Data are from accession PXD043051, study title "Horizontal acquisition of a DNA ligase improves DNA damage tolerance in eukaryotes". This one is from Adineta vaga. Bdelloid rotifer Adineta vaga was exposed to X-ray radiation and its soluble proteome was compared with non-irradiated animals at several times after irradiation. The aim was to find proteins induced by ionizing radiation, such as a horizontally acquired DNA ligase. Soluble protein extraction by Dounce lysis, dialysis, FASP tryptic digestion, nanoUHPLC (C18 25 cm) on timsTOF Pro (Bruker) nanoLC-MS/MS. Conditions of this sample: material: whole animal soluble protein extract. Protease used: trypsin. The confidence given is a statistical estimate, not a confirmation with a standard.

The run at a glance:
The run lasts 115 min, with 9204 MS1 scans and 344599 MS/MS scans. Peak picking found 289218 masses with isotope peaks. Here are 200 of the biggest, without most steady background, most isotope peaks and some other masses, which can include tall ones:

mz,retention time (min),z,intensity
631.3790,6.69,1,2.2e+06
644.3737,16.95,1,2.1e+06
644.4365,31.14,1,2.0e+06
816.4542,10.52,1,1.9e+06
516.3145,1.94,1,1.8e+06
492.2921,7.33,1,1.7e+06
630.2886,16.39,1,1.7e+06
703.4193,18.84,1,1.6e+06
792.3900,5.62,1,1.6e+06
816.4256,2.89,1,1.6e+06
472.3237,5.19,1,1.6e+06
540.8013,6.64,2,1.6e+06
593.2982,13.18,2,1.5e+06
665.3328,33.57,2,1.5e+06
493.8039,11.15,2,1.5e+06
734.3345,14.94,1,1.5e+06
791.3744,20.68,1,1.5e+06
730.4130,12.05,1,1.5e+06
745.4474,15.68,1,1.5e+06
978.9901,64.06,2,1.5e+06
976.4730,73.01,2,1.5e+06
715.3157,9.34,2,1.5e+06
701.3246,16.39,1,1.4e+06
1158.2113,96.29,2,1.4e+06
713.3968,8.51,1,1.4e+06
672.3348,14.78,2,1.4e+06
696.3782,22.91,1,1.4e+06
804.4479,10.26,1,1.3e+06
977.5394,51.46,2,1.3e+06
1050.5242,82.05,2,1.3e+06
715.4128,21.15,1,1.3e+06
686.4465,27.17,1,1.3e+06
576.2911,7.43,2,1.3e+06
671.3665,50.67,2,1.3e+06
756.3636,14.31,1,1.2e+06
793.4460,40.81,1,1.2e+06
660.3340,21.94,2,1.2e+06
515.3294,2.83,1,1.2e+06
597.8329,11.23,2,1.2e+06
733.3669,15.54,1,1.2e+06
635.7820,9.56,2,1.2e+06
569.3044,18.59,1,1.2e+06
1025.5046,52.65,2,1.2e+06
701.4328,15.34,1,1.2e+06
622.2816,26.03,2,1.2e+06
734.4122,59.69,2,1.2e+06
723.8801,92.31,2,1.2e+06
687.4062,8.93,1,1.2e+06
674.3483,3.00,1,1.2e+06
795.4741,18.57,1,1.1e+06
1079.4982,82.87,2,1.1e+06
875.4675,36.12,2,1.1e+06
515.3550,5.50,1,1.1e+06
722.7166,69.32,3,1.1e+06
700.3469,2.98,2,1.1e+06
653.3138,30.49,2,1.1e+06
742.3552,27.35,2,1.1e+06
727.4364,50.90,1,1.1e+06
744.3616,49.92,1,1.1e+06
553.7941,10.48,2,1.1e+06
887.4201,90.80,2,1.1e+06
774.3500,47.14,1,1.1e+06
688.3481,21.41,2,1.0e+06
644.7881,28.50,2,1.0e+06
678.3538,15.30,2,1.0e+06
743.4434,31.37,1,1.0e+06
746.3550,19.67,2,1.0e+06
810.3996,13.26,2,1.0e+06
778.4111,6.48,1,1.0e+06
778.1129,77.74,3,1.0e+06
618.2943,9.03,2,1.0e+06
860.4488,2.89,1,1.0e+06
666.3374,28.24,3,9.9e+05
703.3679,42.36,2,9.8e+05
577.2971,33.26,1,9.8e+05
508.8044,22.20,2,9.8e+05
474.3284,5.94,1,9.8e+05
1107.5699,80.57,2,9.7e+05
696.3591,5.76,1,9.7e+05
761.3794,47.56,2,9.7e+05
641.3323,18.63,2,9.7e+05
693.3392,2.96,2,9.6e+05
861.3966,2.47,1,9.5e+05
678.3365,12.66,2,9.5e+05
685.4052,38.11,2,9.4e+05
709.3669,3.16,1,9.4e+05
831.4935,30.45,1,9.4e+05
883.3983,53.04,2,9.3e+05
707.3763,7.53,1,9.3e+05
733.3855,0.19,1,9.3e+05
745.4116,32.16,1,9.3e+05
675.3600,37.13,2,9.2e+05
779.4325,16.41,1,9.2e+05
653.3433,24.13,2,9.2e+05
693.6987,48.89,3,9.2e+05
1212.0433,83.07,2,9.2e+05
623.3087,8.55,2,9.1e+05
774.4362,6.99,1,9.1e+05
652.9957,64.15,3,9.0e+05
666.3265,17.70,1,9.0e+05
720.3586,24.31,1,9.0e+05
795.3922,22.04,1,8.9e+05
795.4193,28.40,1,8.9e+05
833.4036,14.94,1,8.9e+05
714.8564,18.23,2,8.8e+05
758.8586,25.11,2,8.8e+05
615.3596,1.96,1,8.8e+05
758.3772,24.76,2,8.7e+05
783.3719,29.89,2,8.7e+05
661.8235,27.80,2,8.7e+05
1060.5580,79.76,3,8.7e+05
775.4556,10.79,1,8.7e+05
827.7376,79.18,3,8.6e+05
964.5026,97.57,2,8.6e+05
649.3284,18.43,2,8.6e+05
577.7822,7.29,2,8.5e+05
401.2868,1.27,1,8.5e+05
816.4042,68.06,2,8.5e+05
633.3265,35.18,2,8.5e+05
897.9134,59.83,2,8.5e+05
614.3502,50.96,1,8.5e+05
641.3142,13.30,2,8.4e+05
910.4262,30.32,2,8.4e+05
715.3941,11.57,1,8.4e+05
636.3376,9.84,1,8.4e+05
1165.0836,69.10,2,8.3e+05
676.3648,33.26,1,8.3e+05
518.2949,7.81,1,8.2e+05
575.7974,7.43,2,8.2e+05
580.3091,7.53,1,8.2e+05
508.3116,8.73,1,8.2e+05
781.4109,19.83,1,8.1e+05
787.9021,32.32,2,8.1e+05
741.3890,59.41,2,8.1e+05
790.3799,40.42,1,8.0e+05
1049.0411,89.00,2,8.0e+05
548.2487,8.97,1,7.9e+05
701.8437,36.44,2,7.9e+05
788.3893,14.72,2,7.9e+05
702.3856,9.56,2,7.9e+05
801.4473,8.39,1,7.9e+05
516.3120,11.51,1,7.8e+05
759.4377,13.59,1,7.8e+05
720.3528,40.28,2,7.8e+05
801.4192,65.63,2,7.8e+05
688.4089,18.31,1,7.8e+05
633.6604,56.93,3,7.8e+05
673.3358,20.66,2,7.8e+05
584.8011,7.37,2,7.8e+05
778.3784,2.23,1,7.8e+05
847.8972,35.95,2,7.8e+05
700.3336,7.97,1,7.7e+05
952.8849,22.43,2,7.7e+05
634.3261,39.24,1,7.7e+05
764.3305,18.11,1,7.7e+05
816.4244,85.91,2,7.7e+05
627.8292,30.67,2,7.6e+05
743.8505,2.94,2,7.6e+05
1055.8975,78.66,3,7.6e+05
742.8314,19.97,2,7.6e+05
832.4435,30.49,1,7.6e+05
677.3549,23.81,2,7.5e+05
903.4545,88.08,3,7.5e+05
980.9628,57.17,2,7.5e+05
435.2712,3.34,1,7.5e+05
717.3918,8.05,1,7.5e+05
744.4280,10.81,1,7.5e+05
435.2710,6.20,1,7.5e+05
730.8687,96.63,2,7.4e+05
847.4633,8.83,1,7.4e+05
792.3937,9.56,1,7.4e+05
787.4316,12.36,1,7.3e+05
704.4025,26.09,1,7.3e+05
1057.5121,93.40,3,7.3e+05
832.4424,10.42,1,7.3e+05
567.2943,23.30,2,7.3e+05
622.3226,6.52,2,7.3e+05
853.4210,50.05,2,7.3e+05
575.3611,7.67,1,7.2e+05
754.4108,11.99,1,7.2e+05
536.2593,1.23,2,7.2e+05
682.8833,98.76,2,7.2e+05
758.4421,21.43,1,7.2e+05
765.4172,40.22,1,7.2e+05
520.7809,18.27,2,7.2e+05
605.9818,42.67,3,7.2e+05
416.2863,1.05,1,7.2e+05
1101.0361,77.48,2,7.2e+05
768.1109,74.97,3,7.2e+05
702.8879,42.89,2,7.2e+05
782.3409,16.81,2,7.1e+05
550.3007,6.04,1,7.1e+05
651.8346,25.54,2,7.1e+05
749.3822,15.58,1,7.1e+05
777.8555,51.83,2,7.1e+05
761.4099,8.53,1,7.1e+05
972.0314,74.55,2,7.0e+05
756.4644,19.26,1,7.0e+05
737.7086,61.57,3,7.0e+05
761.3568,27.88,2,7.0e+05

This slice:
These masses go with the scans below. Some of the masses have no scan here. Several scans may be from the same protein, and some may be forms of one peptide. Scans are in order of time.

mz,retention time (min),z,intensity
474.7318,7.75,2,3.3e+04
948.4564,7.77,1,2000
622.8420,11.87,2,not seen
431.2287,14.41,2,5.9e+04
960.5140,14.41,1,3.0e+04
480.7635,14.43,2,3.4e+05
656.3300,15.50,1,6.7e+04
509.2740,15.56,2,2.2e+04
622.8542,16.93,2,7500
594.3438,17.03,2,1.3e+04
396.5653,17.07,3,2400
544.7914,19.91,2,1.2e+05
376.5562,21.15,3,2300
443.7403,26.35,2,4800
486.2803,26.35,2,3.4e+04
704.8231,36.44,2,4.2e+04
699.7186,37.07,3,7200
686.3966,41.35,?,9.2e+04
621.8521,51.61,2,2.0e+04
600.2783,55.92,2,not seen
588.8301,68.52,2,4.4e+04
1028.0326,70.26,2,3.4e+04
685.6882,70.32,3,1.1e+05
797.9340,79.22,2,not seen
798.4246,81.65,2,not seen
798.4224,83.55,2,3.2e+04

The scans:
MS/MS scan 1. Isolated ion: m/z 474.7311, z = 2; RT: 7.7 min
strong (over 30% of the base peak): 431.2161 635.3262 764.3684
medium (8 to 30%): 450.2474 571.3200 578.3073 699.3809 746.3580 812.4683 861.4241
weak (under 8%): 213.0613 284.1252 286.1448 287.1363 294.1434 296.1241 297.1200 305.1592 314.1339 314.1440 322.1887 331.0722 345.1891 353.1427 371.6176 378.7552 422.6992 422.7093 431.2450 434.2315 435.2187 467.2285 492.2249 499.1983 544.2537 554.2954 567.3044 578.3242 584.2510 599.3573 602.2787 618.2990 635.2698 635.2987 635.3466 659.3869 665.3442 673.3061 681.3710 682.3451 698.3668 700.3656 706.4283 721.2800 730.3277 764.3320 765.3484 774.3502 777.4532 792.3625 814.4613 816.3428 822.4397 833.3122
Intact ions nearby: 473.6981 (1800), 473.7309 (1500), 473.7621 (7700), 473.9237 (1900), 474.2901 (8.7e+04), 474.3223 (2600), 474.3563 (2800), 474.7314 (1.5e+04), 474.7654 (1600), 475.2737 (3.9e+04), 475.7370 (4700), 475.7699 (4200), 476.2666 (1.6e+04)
Candidates: {"SPEGQQFR": "firm, 99%"}
Peak annotations:
ion	m/z
int. PEG	284.1252
a3	286.1448
b3-18	296.1241
y2-17	305.1592
b3	314.1339
y2	322.1887
b4-18	353.1427
y7-17^2+	422.6992
y7^2+	431.2161
y3	450.2474
y4	578.3073
y5-17	618.2990
y5	635.3262
y6-18	746.3580
y6	764.3684
b7	774.3502
y7	861.4241

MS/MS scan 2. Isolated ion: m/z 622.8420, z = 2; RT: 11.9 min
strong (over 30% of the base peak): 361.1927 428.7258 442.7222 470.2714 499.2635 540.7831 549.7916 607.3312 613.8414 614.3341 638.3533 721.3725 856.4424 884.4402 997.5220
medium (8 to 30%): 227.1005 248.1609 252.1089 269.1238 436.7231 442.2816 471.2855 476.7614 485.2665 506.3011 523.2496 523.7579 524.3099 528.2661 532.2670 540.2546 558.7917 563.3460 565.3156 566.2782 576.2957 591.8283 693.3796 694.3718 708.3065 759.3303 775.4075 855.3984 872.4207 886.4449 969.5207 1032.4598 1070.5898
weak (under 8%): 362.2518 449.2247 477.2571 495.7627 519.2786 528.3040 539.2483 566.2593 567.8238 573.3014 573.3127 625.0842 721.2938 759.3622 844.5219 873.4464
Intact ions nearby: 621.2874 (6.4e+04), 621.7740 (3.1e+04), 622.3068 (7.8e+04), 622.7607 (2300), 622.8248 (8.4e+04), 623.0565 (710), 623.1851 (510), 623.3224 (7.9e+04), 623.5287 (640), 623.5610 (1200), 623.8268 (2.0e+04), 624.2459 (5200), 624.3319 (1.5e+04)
Candidates: {"REAIHNYLTK": "firm, 98%"}
Peak annotations:
ion	m/z
y2	248.1609
int. HN	252.1089
b2-17	269.1238
b6^2+	361.1927
b7^2+	442.7222
b4	470.2714
b8^2+	499.2635
y4-18	506.3011
y4	524.3099
b9-18^2+	540.7831
b9^2+	549.7916
b5	607.3312
precursor-18^2+	613.8414
precursor-17^2+	614.3341
y5	638.3533
a6	693.3796
b6	721.3725
y6	775.4075
a7	856.4424
b7	884.4402
a8	969.5207
b8	997.5220

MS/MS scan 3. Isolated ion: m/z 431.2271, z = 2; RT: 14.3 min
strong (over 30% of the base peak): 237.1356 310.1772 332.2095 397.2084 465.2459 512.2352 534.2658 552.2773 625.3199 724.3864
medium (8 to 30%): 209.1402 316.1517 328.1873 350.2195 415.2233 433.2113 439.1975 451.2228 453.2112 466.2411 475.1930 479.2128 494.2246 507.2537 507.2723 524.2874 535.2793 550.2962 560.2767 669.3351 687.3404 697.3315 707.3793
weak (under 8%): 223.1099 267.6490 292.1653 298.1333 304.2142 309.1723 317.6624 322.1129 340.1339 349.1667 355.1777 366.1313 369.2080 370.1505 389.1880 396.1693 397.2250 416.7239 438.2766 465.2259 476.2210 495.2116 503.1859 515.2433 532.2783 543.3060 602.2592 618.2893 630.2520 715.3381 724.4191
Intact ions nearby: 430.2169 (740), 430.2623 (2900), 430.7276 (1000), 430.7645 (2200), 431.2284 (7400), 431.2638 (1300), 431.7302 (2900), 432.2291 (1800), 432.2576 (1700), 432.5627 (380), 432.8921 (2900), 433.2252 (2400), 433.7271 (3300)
Candidates: {"HVIDSYK": "firm, 99%"}
Peak annotations:
ion	m/z
a2	209.1402
b2	237.1356
y2-18	292.1653
y2	310.1772
int. IDS	316.1517
int. VID	328.1873
b3-18	332.2095
b6-18^2+	349.1667
b3	350.2195
int. DSY	366.1313
y3	397.2084
b4	465.2459
int. IDSY	479.2128
y4-18	494.2246
y4-17	495.2116
y4	512.2352
b5-18	534.2658
b5	552.2773
y5	625.3199
b6-18	697.3315
b6	715.3381
y6	724.3864

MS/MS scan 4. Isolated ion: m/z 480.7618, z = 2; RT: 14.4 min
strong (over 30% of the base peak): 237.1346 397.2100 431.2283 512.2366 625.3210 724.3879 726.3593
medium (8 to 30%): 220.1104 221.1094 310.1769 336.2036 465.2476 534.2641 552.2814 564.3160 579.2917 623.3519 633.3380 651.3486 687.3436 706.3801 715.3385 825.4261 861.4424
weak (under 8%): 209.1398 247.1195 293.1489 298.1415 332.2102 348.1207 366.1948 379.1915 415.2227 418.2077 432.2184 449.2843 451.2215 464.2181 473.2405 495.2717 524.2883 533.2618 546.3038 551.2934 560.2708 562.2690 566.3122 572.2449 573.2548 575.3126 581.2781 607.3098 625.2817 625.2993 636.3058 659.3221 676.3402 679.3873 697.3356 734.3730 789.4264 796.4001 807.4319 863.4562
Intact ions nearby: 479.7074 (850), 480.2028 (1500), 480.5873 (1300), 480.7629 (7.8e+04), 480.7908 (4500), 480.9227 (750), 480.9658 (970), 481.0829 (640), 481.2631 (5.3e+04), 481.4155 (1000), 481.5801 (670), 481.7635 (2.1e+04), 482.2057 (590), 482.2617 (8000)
Relative to scan 3, the neutral mass is about 99.07 Da heavier. The two peak together, so the shorter may have broken off the longer in the ion source. The peaks in common include that scan's y2, y3, y4, y5 and y6. Shifted by that mass: scan 3's b2 to 336.2036 (b3 here), b3 to 449.2843 (b4 here), b4 to 564.3160 (b5 here), b5 to 651.3486 (b6 here).
Candidates: {"VHVIDSYK": "firm, 99%"}
Peak annotations:
ion	m/z
a2	209.1398
b2	237.1346
y2-17	293.1489
y2	310.1769
b3	336.2036
y3	397.2100
int. VIDS	415.2227
y7^2+	431.2283
b4	449.2843
int. HVID	465.2476
y4	512.2366
b5-18	546.3038
b5	564.3160
y5-18	607.3098
a6	623.3519
y5	625.3210
b6-18	633.3380
b6	651.3486
y6-18	706.3801
y6	724.3879
b7-18	796.4001
y7	861.4424

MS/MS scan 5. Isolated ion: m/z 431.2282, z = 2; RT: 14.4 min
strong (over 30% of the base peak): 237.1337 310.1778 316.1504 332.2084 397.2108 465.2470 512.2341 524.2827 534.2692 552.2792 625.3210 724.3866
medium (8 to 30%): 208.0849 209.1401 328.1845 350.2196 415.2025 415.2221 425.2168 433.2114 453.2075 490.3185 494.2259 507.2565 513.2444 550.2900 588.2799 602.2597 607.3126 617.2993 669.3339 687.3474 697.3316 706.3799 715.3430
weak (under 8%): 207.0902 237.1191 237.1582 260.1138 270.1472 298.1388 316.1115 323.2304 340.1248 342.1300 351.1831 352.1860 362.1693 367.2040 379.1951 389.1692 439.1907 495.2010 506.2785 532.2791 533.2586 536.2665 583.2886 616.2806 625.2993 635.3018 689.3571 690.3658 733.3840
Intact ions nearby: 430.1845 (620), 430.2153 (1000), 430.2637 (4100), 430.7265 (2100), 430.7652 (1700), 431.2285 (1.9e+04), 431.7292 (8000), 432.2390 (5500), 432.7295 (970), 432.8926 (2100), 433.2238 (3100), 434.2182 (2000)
The same precursor as scan 3 and at about the same time. Recurring here: that scan's b4, b5, b6, y2, y3, y4, y5 and y6.
Candidates: {"HVIDSYK": "firm, 99%"}
Peak annotations:
ion	m/z
a2	209.1401
b2	237.1337
int. IDS-18	298.1388
y2	310.1778
int. IDS	316.1504
b3-18	332.2084
b3	350.2196
y3-18	379.1951
y3	397.2108
int. VIDS	415.2221
b4	465.2470
y4-18	494.2259
y4	512.2341
a5	524.2827
b5-18	534.2692
b5	552.2792
y5-18	607.3126
y5	625.3210
a6	687.3474
b6-18	697.3316
y6-18	706.3799
b6	715.3430
y6	724.3866

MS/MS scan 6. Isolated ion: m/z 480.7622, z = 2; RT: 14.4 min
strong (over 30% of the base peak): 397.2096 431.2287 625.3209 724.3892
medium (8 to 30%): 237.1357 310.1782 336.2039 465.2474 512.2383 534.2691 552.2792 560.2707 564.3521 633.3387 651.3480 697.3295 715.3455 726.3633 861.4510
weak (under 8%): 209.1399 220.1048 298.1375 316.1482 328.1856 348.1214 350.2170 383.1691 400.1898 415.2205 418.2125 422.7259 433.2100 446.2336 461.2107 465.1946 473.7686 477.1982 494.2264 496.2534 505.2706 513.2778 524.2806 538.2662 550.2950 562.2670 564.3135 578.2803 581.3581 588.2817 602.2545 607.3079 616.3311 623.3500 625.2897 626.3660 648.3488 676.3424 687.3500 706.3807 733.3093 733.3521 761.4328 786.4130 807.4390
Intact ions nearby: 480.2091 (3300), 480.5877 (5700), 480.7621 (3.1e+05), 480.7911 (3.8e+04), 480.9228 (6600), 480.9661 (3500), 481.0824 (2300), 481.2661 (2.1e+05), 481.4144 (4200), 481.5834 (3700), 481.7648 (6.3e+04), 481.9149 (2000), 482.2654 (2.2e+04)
Same precursor as scan 4 and at about the same time. Recurring here: that scan's b6, y2, y3, y4, y5, y6, y7 and y7^2+.
Candidates: {"VHVIDSYK": "firm, 99%"}
Peak annotations:
ion	m/z
a2	209.1399
b2	237.1357
y2	310.1782
int. VID	328.1856
b3	336.2039
int. HVI	350.2170
y3	397.2096
int. VIDS	415.2205
y7^2+	431.2287
int. HVID	465.2474
y4-18	494.2264
y4	512.2383
b5	564.3135
y5-18	607.3079
a6	623.3500
y5	625.3209
b6-18	633.3387
b6	651.3480
y6-18	706.3807
y6	724.3892
y7	861.4510

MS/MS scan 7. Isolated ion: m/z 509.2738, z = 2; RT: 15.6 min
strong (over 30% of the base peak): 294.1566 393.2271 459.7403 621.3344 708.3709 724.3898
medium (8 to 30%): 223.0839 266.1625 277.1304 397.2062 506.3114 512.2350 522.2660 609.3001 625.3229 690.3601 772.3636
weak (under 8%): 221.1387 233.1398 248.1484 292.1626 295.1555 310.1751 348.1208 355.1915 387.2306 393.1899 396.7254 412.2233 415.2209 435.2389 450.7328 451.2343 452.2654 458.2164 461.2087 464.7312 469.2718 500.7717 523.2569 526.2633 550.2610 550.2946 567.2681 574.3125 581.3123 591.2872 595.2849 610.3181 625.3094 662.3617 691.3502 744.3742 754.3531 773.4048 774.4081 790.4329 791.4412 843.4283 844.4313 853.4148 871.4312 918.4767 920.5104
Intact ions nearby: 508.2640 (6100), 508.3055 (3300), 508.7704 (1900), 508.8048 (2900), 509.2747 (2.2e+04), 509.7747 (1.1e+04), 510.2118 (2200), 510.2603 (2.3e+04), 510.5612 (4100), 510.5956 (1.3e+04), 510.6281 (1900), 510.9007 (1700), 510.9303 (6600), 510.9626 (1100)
Relative to scan 6, this peptide measures about 57.02 Da heavier. The peaks in common include scan 6's y2, y3, y4, y5 and y6. Moved by the same mass: that scan's b2 to 294.1566, b3 to 393.2271, b5 to 621.3344, b6 to 708.3709, y7 to 918.4767.
Candidates: {"VH(+57.02)VIDSYK": "good, 90%"}
Peak annotations:
ion	m/z
a2	266.1625
b2	294.1566
y2	310.1751
b3	393.2271
y3	397.2062
int. VIDS	415.2209
y7-18^2+	450.7328
y7^2+	459.7403
b4	506.3114
y4	512.2350
int. H(+57.02)VID	522.2660
b5	621.3344
y5	625.3229
b6-18	690.3601
b6	708.3709
y6	724.3898
b7-18	853.4148
b7	871.4312
y7	918.4767

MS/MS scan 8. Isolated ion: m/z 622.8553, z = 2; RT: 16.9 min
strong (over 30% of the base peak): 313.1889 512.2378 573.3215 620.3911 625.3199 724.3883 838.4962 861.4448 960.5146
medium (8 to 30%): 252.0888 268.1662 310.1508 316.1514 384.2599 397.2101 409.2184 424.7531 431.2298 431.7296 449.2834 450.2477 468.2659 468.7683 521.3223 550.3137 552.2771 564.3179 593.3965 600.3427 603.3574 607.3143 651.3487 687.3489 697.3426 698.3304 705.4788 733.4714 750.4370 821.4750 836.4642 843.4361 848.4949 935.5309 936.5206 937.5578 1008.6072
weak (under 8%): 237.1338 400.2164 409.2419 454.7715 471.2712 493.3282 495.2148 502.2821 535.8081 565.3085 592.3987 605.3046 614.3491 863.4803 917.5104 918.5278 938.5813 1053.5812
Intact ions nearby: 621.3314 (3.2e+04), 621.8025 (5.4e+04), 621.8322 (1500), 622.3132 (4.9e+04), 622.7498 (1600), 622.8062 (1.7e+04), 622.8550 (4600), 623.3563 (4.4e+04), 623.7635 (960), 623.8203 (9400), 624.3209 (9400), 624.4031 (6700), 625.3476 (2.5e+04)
Against scan 7, this peptide measures about 227.16 Da heavier. Recurring here: that scan's y3, y4, y5 and y6. Shifted by that mass: that scan's b2 to 521.3223 (b4 here), b3 to 620.3911 (b5 here), b4 to 733.4714 (b6 here), b5 to 848.4949 (b7 here), b6 to 935.5309 (b8 here).
Candidates: {"VK(+57.02)VHVIDSYK": "fair, 75%", "another sequence or form": "speculative, 25%"}
Peak annotations:
ion	m/z
int. VH	237.1338
b2-17	268.1662
int. IDS	316.1514
b3	384.2599
y3	397.2101
b7^2+	424.7531
y7^2+	431.2298
b8^2+	468.2659
a4	493.3282
y4-17	495.2148
y4	512.2378
b4	521.3223
y9-18^2+	564.3179
y9^2+	573.3215
b5-17	603.3574
y5-18	607.3143
precursor-17^2+	614.3491
b5	620.3911
y5	625.3199
a6	705.4788
y6	724.3883
b6	733.4714
y7-18	843.4361
b7	848.4949
y7	861.4448
b8-18	917.5104
b8	935.5309
y8	960.5146

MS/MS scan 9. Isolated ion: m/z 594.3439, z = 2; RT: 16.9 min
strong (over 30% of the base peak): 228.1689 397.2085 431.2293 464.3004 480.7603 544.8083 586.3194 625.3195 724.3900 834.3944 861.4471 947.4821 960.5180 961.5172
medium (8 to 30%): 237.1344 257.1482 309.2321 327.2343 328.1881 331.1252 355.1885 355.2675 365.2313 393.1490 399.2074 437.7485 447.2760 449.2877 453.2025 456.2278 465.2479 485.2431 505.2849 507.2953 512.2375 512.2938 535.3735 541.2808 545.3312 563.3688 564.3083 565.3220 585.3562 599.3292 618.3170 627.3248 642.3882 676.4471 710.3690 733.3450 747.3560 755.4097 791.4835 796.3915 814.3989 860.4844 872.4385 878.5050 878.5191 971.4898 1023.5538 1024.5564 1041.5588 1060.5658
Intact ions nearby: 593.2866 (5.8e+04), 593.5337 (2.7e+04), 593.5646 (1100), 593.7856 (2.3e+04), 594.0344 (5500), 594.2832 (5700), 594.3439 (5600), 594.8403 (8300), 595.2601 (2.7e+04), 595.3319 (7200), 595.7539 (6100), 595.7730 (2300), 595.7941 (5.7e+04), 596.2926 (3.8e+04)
Compared with scan 7, this peptide measures about 170.14 Da heavier. Shared peaks include that scan's y3, y4, y5 and y6. Moved by the same mass: scan 7's b2 to 464.3004 (b4 here), b3 to 563.3688 (b5 here), b4 to 676.4471 (b6 here), b5 to 791.4835 (b7 here), b6 to 878.5050 (b8 here).
Candidates: {"VKVHVIDSYK": "firm, 99%"}
Peak annotations:
ion	m/z
b2	228.1689
int. VH	237.1344
b3-18	309.2321
b3	327.2343
int. VID	328.1881
int. KVH	365.2313
y3	397.2085
y7^2+	431.2293
b4-17	447.2760
int. VHVI	449.2877
b4	464.3004
int. HVID	465.2479
y8^2+	480.7603
y4	512.2375
b9-18^2+	512.2938
a5	535.3735
y9^2+	544.8083
b5	563.3688
y5	625.3195
b6	676.4471
y6	724.3900
b7	791.4835
b8-18	860.4844
y7	861.4471
b8	878.5050
y8	960.5180
b9-18	1023.5538
b9-17	1024.5564
b9	1041.5588

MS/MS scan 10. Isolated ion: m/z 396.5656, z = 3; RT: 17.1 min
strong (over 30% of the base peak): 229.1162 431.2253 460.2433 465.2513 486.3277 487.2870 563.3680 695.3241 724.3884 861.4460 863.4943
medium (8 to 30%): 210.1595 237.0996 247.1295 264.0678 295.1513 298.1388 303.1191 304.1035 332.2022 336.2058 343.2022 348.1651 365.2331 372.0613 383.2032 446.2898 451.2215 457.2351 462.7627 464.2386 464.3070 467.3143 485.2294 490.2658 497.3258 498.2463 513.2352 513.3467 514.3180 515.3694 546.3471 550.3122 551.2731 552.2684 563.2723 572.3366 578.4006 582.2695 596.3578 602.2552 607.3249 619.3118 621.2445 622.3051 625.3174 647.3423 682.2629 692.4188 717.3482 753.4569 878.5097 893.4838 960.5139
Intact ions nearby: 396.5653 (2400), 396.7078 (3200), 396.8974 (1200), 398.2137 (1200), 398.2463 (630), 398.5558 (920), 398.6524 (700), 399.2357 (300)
The same neutral mass as scan 9, at another charge and at about the same time. Shared peaks include that scan's b5, b8, y5, y6, y7, y7^2+ and y8.
Candidates: {"VKVHVIDSYK": "good, 95%"}
Peak annotations:
ion	m/z
b2-18	210.1595
int. VHV	336.2058
y7^2+	431.2253
b4-18	446.2898
b5-17	546.3471
b5	563.3680
y5	625.3174
y6	724.3884
y7	861.4460
b8	878.5097
y8	960.5139

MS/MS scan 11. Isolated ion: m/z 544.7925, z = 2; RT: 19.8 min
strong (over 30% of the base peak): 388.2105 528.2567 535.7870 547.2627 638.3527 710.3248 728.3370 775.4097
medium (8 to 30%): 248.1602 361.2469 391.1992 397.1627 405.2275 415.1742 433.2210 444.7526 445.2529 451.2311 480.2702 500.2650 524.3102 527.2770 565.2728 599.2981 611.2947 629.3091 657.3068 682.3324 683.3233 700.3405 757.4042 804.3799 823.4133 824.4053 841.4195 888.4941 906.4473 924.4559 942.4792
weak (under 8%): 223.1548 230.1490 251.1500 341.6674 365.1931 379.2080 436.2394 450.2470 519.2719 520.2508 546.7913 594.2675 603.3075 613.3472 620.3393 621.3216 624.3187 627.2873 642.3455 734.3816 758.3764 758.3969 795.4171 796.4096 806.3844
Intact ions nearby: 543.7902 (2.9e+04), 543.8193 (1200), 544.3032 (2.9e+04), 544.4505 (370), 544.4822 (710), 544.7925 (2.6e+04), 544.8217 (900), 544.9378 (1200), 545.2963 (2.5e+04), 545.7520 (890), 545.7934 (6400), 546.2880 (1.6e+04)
Against scan 2, this peptide measures about 156.10 Da lighter. Shared peaks include scan 2's y2, y4, y5 and y6. Shifted by that mass: that scan's b5 to 451.2311 (b4 here), b6 to 565.2728 (b5 here), b7 to 728.3370 (b6 here), b8 to 841.4195 (b7 here).
Candidates: {"EAIHNYLTK": "firm, 99%"}
Peak annotations:
ion	m/z
int. IH-28	223.1548
y2-18	230.1490
y2	248.1602
int. IH	251.1500
y3	361.2469
int. IHN	365.1931
y6-18^2+	379.2080
y6^2+	388.2105
int. NYL	391.1992
int. HNY	415.1742
b4-18	433.2210
y7-17^2+	436.2394
y7^2+	444.7526
b4	451.2311
y8^2+	480.2702
y4	524.3102
int. IHNY	528.2567
precursor-18^2+	535.7870
b5-18	547.2627
b5	565.2728
y5-18	620.3393
y5-17	621.3216
y5	638.3527
a6	700.3405
b6-18	710.3248
b6	728.3370
y6-18	757.4042
y6-17	758.3764
y6	775.4097
b7-18	823.4133
b7-17	824.4053
b7	841.4195
y7	888.4941
b8-18	924.4559
b8	942.4792

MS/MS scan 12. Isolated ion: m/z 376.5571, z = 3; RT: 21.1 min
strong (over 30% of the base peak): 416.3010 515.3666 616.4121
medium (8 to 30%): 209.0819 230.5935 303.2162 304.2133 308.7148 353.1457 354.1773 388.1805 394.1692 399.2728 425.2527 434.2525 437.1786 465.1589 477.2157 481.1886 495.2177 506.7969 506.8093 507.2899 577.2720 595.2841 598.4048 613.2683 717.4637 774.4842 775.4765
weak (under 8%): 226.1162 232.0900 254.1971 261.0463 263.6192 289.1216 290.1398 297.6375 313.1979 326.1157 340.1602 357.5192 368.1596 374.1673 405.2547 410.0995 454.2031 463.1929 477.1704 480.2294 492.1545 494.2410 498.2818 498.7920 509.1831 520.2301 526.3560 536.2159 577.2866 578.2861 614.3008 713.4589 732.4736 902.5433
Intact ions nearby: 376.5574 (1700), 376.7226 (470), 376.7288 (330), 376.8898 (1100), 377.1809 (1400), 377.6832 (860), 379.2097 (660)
Candidates: {"PQQGTTVLKR": "firm, 99%"}
Peak annotations:
ion	m/z
b2	226.1162
y2	303.2162
y5^2+	308.7148
b3	354.1773
int. QGTT	388.1805
b4-17	394.1692
y3-17	399.2728
y3	416.3010
b5-18	494.2410
b5-17	495.2177
y9-18^2+	506.7969
y9-17^2+	507.2899
y4	515.3666
b6-18	595.2841
y5-18	598.4048
y5	616.4121
y6	717.4637
y7	774.4842
y8	902.5433

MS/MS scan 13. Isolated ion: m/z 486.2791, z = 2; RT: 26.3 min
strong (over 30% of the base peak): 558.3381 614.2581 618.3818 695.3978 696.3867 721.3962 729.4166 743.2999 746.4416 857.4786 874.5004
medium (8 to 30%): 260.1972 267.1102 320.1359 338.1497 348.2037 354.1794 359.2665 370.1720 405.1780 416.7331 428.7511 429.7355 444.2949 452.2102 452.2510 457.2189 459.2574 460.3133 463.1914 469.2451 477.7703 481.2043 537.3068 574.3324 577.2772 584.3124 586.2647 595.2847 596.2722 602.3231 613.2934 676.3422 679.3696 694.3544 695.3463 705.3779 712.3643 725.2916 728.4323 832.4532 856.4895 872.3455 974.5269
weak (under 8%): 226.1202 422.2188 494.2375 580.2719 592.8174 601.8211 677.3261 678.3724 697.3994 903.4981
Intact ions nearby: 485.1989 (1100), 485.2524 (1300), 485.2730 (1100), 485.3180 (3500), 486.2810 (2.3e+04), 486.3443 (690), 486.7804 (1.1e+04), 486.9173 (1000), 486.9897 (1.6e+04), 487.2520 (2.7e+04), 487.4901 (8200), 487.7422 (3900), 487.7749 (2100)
Against scan 12, this peptide measures about 156.11 Da lighter. The peaks in common include that scan's b2 and b3. Moved by the same mass: that scan's y3 to 260.1972 (y2 here), y4 to 359.2665 (y3 here), y5 to 460.3133 (y4 here), y7 to 618.3818 (y6 here), y8 to 746.4416 (y7 here).
Candidates: {"PQQGTTVLK": "firm, 99%"}
Peak annotations:
ion	m/z
b2	226.1202
y2	260.1972
b3	354.1794
y3	359.2665
y8-18^2+	428.7511
y4	460.3133
precursor-17^2+	477.7703
b5-18	494.2375
b6-18	595.2847
b6-17	596.2722
b6	613.2934
y6	618.3818
b7-18	694.3544
b7	712.3643
y7-18	728.4323
y7-17	729.4166
y7	746.4416
y8-18	856.4895
y8-17	857.4786
y8	874.5004

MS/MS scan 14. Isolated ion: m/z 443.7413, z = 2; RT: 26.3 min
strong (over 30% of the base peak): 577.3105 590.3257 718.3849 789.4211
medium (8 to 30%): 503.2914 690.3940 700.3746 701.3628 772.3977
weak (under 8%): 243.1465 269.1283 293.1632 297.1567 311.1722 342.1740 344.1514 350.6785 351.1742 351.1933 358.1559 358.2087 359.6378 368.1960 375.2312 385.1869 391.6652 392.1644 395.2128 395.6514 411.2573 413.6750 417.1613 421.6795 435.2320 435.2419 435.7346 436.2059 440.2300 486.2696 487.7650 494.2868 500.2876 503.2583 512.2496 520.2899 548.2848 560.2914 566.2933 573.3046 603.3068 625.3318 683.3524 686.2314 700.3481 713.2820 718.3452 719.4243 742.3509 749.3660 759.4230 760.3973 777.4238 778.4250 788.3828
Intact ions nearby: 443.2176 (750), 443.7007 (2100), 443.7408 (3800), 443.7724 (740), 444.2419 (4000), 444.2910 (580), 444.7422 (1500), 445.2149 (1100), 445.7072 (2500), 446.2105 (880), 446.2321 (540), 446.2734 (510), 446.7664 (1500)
Candidates: {"PAQSQLSR": "firm, 99%"}
Peak annotations:
ion	m/z
y4-18^2+	243.1465
b3	297.1567
y3-17	358.2087
y3	375.2312
y7^2+	395.2128
precursor-17^2+	435.2320
y4-17	486.2696
y4	503.2914
b5	512.2496
y5-17	573.3046
y5	590.3257
b6	625.3318
y6-18	700.3746
y6-17	701.3628
y6	718.3849
y7-17	772.3977
y7	789.4211

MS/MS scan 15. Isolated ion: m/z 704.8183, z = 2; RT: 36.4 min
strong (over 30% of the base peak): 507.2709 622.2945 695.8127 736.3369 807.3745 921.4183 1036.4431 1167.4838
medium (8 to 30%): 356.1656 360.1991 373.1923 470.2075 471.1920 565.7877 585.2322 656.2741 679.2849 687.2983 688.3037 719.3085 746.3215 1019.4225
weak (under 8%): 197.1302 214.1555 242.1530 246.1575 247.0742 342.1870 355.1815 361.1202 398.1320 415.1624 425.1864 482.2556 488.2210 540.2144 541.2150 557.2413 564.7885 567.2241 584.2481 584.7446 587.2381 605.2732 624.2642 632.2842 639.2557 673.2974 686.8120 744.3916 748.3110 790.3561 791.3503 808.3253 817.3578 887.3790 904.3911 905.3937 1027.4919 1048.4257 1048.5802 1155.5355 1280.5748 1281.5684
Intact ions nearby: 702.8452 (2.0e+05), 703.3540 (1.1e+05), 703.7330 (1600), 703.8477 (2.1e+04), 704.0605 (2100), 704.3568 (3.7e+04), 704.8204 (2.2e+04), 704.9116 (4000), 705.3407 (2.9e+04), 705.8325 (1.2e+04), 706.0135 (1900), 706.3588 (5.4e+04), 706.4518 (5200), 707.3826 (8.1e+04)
Candidates: {"QLMDNANDFNAR": "firm, 99%"}
Peak annotations:
ion	m/z
a2	214.1555
b2	242.1530
y2	246.1575
int. MD	247.0742
y3-18	342.1870
b3-18	355.1815
b3-17	356.1656
y3	360.1991
int. MDN	361.1202
b3	373.1923
b4-18	470.2075
b4-17	471.1920
b4	488.2210
y4	507.2709
y10^2+	584.2481
b5-17	585.2322
y5-17	605.2732
y5	622.2945
y11-17^2+	632.2842
b6-17	656.2741
b6	673.2974
precursor-18^2+	695.8127
y6-17	719.3085
y6	736.3369
y7-17	790.3561
y7	807.3745
y8-17	904.3911
y8	921.4183
y9-17	1019.4225
y9	1036.4431
y10	1167.4838
y11	1280.5748
y11 iso1	1281.5684

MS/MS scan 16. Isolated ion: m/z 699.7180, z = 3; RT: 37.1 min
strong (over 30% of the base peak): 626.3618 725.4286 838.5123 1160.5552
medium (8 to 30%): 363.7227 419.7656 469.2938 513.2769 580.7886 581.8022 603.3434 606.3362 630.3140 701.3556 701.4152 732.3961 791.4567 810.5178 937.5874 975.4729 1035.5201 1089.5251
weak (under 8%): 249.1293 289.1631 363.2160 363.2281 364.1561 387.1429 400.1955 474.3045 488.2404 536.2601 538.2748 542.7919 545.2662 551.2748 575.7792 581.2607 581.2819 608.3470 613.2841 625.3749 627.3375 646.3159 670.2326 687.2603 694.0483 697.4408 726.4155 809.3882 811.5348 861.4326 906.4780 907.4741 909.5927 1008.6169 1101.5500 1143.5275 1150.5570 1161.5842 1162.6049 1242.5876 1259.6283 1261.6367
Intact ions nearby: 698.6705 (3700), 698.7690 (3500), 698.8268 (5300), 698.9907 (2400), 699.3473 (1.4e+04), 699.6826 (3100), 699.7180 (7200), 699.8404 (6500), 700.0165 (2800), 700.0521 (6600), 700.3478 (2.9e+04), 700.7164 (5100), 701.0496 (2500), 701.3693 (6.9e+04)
Candidates: unassigned

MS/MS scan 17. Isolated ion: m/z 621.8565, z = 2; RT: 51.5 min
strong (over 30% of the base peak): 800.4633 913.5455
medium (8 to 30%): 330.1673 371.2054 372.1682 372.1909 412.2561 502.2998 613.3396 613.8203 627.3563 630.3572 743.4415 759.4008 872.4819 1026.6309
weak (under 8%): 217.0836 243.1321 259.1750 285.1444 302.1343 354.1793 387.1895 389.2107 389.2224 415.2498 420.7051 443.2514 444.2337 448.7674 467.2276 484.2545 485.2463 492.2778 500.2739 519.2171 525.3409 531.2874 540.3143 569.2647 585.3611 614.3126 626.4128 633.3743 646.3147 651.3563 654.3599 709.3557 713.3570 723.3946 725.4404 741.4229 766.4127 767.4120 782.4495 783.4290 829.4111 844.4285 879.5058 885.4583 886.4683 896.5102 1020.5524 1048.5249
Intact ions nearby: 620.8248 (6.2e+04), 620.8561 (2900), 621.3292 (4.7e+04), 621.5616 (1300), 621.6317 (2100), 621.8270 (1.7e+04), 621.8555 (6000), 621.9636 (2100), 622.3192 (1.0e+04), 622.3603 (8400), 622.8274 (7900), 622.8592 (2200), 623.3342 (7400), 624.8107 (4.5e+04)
Candidates: {"SELLGLQIQNK": "firm, 99%"}
Peak annotations:
ion	m/z
b2	217.0836
int. EL	243.1321
b3	330.1673
y3-18	371.2054
y3-17	372.1909
y3	389.2107
int. LGLQ	412.2561
b4	443.2514
y8-17^2+	448.7674
int. QIQN	484.2545
b5	500.2739
y4	502.2998
precursor-17^2+	613.3396
y5	630.3572
b7	741.4229
y6	743.4415
y7-17	783.4290
y7	800.4633
y8-17	896.5102
y8	913.5455
y9	1026.6309

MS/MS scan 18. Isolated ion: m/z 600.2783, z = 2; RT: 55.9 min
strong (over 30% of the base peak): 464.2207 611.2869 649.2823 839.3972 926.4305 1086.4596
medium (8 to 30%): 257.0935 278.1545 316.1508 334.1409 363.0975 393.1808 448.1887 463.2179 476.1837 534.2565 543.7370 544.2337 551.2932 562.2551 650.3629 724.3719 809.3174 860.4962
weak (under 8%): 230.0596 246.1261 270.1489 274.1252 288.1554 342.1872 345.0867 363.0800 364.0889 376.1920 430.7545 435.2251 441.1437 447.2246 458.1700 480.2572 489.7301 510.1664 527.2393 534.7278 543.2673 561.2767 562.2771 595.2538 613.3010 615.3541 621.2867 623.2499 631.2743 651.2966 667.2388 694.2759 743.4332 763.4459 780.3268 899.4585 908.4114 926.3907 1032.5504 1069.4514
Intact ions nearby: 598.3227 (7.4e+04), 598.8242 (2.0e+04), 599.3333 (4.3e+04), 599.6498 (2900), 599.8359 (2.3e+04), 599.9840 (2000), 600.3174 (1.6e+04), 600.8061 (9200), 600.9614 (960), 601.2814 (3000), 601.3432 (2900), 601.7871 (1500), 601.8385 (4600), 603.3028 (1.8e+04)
Candidates: {"LC(+57.02)SDIFADMK": "firm, 99%"}
Peak annotations:
ion	m/z
a2	246.1261
b2	274.1252
y2	278.1545
int. SDI	316.1508
int. FAD	334.1409
int. C(+57.02)SD-18	345.0867
int. C(+57.02)SD	363.0975
y3	393.1808
int. DIFA	447.2246
a4	448.1887
b4-18	458.1700
int. SDIF	463.2179
y4	464.2207
b4	476.1837
y9-18^2+	534.7278
y9^2+	543.7370
y5	611.2869
y6	724.3719
y7	839.3972
y8-18	908.4114
y8	926.4305
y9-17	1069.4514
y9	1086.4596

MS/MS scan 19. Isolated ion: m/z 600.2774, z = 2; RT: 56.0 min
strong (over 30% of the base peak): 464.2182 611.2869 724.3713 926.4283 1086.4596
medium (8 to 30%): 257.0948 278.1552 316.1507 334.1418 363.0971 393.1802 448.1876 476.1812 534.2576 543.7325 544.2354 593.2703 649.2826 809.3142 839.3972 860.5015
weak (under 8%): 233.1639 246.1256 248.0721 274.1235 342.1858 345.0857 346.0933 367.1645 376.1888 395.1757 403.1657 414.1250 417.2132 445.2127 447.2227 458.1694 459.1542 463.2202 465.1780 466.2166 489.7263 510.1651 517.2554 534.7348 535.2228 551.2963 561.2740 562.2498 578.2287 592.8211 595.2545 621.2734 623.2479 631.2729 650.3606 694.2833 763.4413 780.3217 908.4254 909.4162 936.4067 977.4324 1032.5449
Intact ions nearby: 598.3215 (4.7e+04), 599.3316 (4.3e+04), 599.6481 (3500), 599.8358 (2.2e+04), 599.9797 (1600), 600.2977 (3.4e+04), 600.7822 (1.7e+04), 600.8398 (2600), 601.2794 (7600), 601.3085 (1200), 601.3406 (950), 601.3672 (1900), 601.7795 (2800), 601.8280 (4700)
The same precursor as scan 18 and at about the same time. Shared peaks include that scan's y3, y4, y5, y6, y7, y8, y9 and y9^2+.
Candidates: {"LC(+57.02)SDIFADMK": "firm, 99%"}
Peak annotations:
ion	m/z
a2	246.1256
int. C(+57.02)S	248.0721
b2	274.1235
y2	278.1552
int. SDI	316.1507
int. FAD	334.1418
int. C(+57.02)SD-18	345.0857
int. C(+57.02)SD	363.0971
int. DIF	376.1888
y3	393.1802
int. DIFA	447.2227
a4	448.1876
b4-18	458.1694
int. SDIF	463.2202
y4	464.2182
int. FADM	465.1780
b4	476.1812
y9-17^2+	535.2228
y9^2+	543.7325
y9^2+ iso1	544.2354
y5-18	593.2703
y5	611.2869
y6	724.3713
y7	839.3972
y8-18	908.4254
y8	926.4283
y9	1086.4596

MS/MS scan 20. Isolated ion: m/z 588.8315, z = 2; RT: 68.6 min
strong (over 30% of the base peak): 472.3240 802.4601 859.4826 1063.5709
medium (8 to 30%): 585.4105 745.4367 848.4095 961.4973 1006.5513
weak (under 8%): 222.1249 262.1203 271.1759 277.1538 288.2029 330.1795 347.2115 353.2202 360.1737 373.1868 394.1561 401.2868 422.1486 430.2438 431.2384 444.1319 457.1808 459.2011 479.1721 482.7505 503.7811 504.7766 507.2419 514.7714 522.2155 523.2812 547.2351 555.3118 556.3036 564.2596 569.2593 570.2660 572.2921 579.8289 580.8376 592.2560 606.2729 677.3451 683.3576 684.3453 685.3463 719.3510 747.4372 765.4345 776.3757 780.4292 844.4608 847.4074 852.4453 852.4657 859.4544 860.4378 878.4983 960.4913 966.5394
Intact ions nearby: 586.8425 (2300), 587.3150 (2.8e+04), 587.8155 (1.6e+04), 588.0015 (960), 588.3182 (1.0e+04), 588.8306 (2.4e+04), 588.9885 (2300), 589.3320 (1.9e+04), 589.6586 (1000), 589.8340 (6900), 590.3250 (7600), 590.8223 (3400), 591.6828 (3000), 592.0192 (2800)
Candidates: {"LGFGGC(+57.02)IAILR": "firm, 99%"}
Peak annotations:
ion	m/z
int. GFG	262.1203
y2-17	271.1759
y2	288.2029
y3	401.2868
int. FGGC(+57.02)	422.1486
y8^2+	430.2438
y4	472.3240
y9^2+	503.7811
a6	564.2596
precursor-18^2+	579.8289
y5	585.4105
b6	592.2560
y6	745.4367
b8	776.3757
y7	802.4601
y8	859.4826
y9	1006.5513
y10	1063.5709

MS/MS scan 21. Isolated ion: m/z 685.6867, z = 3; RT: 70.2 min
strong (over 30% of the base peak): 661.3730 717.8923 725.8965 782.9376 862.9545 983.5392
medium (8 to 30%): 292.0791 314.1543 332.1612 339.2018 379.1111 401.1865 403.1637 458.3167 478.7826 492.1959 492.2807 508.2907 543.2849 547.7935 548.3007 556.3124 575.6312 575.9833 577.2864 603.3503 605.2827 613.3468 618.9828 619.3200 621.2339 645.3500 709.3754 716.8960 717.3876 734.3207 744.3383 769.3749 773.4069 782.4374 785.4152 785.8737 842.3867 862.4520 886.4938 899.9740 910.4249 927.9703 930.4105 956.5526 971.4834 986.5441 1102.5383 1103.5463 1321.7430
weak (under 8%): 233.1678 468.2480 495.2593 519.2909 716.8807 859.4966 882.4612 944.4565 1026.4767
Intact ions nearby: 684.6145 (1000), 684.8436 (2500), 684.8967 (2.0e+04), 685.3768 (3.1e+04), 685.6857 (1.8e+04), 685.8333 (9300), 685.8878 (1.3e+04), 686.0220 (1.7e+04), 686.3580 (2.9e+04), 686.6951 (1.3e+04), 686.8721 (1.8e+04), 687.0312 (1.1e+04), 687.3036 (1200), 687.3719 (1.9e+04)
Candidates: {"ISMC(+57.02)IEPLQPLQHGLYR": "firm, 99%"}
Peak annotations:
ion	m/z
int. MC(+57.02)	292.0791
b3-18	314.1543
b3	332.1612
int. PLQ	339.2018
int. SMC(+57.02)	379.1111
int. C(+57.02)IE	403.1637
int. EPLQ	468.2480
b4	492.1959
y8^2+	492.2807
y4	508.2907
y9-17^2+	547.7935
y9^2+	556.3124
a5	577.2864
b5	605.2827
y15^3+	618.9828
y15^3+ iso1	619.3200
y5	645.3500
y11^2+	661.3730
y12-18^2+	716.8960
y12-17^2+	717.3876
y12-17^2+ iso1	717.8923
y12^2+	725.8965
b6	734.3207
y6	773.4069
y13^2+	782.4374
y13^2+ iso1	782.9376
y14^2+	862.4520
y7	886.4938
y15^2+	927.9703
b8	944.4565
y16^2+	971.4834
y8	983.5392
y11	1321.7430

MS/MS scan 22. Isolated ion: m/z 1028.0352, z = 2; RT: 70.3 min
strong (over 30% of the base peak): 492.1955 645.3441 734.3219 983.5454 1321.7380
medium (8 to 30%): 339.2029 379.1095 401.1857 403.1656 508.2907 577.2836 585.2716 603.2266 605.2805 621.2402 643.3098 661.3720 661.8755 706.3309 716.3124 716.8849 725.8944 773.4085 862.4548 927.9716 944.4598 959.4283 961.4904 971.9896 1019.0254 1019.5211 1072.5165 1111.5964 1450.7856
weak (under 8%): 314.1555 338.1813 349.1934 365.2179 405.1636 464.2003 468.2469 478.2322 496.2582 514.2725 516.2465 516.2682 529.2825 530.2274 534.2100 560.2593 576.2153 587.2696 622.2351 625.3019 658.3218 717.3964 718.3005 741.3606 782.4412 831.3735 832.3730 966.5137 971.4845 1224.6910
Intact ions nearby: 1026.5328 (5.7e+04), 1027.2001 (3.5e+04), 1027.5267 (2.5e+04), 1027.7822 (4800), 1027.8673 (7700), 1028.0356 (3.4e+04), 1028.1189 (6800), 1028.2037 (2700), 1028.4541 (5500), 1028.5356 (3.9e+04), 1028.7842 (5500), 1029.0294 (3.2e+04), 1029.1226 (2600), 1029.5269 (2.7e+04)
The same neutral mass as scan 21, at another charge and at about the same time. Recurring here: scan 21's y8, y11, y11^2+, y12^2+, y13^2+, y14^2+, y15^2+ and y16^2+.
Candidates: {"ISMC(+57.02)IEPLQPLQHGLYR": "firm, 99%"}
Peak annotations:
ion	m/z
b3-18	314.1555
y2	338.1813
int. PLQ	339.2029
int. SMC(+57.02)	379.1095
int. C(+57.02)IE	403.1656
int. MC(+57.02)I	405.1636
a4	464.2003
int. EPLQ	468.2469
b4	492.1955
y4	508.2907
a5	577.2836
b5-18	587.2696
b5	605.2805
y5	645.3441
y11^2+	661.3720
y11^2+ iso1	661.8755
a6	706.3309
b6-18	716.3124
y12-18^2+	716.8849
y12^2+	725.8944
b6	734.3219
y6	773.4085
y13^2+	782.4412
b7	831.3735
y14^2+	862.4548
y15^2+	927.9716
b8	944.4598
y8-17	966.5137
y16^2+	971.4845
y8	983.5454
precursor-18^2+	1019.0254
precursor-17^2+	1019.5211
b9	1072.5165
y9	1111.5964
y10	1224.6910
y11	1321.7380
y12	1450.7856

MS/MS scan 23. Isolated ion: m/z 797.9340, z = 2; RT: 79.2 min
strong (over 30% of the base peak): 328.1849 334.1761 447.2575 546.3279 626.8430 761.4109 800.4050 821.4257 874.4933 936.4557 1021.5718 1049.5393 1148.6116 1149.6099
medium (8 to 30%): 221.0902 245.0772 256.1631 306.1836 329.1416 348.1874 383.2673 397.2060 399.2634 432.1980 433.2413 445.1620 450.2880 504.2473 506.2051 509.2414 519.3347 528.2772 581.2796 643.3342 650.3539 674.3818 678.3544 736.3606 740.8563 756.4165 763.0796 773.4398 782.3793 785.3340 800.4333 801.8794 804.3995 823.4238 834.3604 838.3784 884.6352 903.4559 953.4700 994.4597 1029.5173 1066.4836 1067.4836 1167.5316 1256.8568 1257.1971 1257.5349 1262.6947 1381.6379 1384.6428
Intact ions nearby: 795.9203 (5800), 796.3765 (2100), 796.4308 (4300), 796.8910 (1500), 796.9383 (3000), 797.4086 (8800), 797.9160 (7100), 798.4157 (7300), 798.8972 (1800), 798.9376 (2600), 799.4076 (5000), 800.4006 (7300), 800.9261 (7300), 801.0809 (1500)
Candidates: {"YGIIVIDGNGSLFAR": "firm, 99%"}
Peak annotations:
ion	m/z
b2	221.0902
a3	306.1836
int. VID	328.1849
b3	334.1761
int. GIIV	383.2673
b4	447.2575
b5	546.3279
y6	650.3539
b7-18	756.4165
y8-17	804.3995
y8	821.4257
y9	936.4557
y10	1049.5393
y11	1148.6116
Probably co-isolated: DEAEQFLSNLVSNK, 2+, precursor 797.39. Ions: b2 245.0772, y3 348.1874, y6 674.3818, y7 761.4109, y8 874.4933, y9 1021.5718

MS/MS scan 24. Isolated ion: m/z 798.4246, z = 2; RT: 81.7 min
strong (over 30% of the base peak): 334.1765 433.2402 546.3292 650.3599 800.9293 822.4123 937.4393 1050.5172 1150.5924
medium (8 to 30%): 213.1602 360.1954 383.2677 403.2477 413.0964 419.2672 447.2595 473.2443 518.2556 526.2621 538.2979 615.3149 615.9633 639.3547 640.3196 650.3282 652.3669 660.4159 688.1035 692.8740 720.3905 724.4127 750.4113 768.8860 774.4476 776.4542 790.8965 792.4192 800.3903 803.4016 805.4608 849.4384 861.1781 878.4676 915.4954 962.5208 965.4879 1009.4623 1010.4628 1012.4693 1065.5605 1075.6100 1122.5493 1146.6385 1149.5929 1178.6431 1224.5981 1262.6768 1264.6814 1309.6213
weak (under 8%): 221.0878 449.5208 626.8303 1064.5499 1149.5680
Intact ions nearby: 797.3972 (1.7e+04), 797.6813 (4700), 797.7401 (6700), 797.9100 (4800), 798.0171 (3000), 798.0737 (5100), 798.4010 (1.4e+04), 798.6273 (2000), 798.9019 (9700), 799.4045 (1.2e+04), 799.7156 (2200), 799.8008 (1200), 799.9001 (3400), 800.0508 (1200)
Relative to scan 23, this peptide measures about 0.98 Da heavier. Shared peaks include that scan's b3, b4, b5 and y6. Moved by the same mass: scan 23's y8 to 822.4123, y9 to 937.4393, y10 to 1050.5172, y11 to 1149.5929.
Candidates: {"YGIIVIDGN(+0.98)GSLFAR": "good, 95%"}
Peak annotations:
ion	m/z
b3	334.1765
int. GIIV	383.2677
a4	419.2672
b4	447.2595
b5	546.3292
y6	650.3599
b7	774.4476
y8	822.4123
y9	937.4393
y10	1050.5172
y11	1149.5929
y11 iso1	1150.5924
y12	1262.6768

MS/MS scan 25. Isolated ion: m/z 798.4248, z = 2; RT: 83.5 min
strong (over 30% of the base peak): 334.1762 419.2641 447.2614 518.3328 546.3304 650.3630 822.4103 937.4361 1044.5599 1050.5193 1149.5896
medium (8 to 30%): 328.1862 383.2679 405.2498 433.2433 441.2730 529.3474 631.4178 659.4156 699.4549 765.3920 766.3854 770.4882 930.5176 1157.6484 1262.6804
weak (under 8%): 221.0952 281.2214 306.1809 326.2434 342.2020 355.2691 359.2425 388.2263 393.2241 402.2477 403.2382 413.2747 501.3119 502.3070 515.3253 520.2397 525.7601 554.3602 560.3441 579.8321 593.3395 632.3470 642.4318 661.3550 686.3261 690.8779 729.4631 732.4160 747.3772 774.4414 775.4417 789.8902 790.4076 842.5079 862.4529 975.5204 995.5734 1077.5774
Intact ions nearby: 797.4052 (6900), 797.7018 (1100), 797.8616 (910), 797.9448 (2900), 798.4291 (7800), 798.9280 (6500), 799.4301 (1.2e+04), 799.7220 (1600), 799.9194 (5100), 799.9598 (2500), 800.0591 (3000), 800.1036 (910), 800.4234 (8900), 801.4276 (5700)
The same precursor as scan 24, but 2 min later. Shared peaks include that scan's b5, b7, y6, y8, y9, y10, y11 and y12.
Candidates: {"YGIIVIDGN(+0.98)GSLFAR": "firm, 99%"}
Peak annotations:
ion	m/z
b2	221.0952
a3	306.1809
int. IIV	326.2434
int. VID	328.1862
b3	334.1762
int. GIIV	383.2679
y3	393.2241
a4	419.2641
int. IVID	441.2730
b4	447.2614
a5	518.3328
y10^2+	525.7601
b5	546.3304
y5	593.3395
a6	631.4178
y6-18	632.3470
y6	650.3630
b6	659.4156
y7-18	747.3772
y7	765.3920
b7	774.4414
y8	822.4103
y9	937.4361
y10	1050.5193
y11	1149.5896
y12	1262.6804

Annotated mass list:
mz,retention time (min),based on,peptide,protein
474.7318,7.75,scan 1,SPEGQQFR,a variant or close relative of Eukaryotic peptide chain release factor subunit 1 (A0A816C7U1)
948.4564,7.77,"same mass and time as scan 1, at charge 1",SPEGQQFR,a variant or close relative of Eukaryotic peptide chain release factor subunit 1 (A0A816C7U1)
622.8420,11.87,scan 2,REAIHNYLTK,Eukaryotic peptide chain release factor subunit 1 (A0A816C7U1)
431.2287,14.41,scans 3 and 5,HVIDSYK,Uncharacterized protein (A0A814FNX1)
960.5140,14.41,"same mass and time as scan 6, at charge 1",VHVIDSYK,Uncharacterized protein (A0A814FNX1)
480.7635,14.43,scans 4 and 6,VHVIDSYK,Uncharacterized protein (A0A814FNX1)
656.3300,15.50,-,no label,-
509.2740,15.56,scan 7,VH(+57.02)VIDSYK,Uncharacterized protein (A0A814FNX1)
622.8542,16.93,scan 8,VK(+57.02)VHVIDSYK (uncertain),"Uncharacterized protein (A0A814FNX1), if the peptide is right"
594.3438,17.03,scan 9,VKVHVIDSYK,Uncharacterized protein (A0A814FNX1)
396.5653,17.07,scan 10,VKVHVIDSYK,Uncharacterized protein (A0A814FNX1)
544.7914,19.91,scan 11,EAIHNYLTK,Eukaryotic peptide chain release factor subunit 1 (A0A816C7U1)
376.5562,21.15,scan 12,PQQGTTVLKR,Eukaryotic peptide chain release factor subunit 1 (A0A816C7U1)
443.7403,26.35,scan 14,PAQSQLSR,Eukaryotic peptide chain release factor subunit 1 (A0A816C7U1)
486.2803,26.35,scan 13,PQQGTTVLK,Eukaryotic peptide chain release factor subunit 1 (A0A816C7U1)
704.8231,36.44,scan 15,QLMDNANDFNAR,Eukaryotic peptide chain release factor subunit 1 (A0A816C7U1)
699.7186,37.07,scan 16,no label,-
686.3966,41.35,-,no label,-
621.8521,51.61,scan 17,SELLGLQIQNK,a variant or close relative of Eukaryotic peptide chain release factor subunit 1 (A0A816C7U1)
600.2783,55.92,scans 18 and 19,LC(+57.02)SDIFADMK,Eukaryotic peptide chain release factor subunit 1 (A0A816C7U1)
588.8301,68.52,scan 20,LGFGGC(+57.02)IAILR,Eukaryotic peptide chain release factor subunit 1 (A0A816C7U1)
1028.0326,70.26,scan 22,ISMC(+57.02)IEPLQPLQHGLYR,Eukaryotic peptide chain release factor subunit 1 (A0A816C7U1)
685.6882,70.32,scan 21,ISMC(+57.02)IEPLQPLQHGLYR,Eukaryotic peptide chain release factor subunit 1 (A0A816C7U1)
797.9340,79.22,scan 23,YGIIVIDGNGSLFAR,Eukaryotic peptide chain release factor subunit 1 (A0A816C7U1)
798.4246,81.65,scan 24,YGIIVIDGN(+0.98)GSLFAR,Eukaryotic peptide chain release factor subunit 1 (A0A816C7U1)
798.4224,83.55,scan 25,YGIIVIDGN(+0.98)GSLFAR,Eukaryotic peptide chain release factor subunit 1 (A0A816C7U1)

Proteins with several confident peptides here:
- Scans 1, 2, 11, 12, 13, 14, 15, 17, 18, 19, 20, 21, 22, 23, 24 and 25: 12 peptides of Eukaryotic peptide chain release factor subunit 1 (XAT740_LOCUS49852, A0A816C7U1, Adineta ricciae) or of its close relatives.
- Scans 3, 4, 5, 6, 7, 9 and 10: 3 peptides of Uncharacterized protein (EDS130_LOCUS14141, A0A814FNX1, Adineta ricciae). These scans cover residues 69-78 of its 182 residues. Scan 8 may belong here too.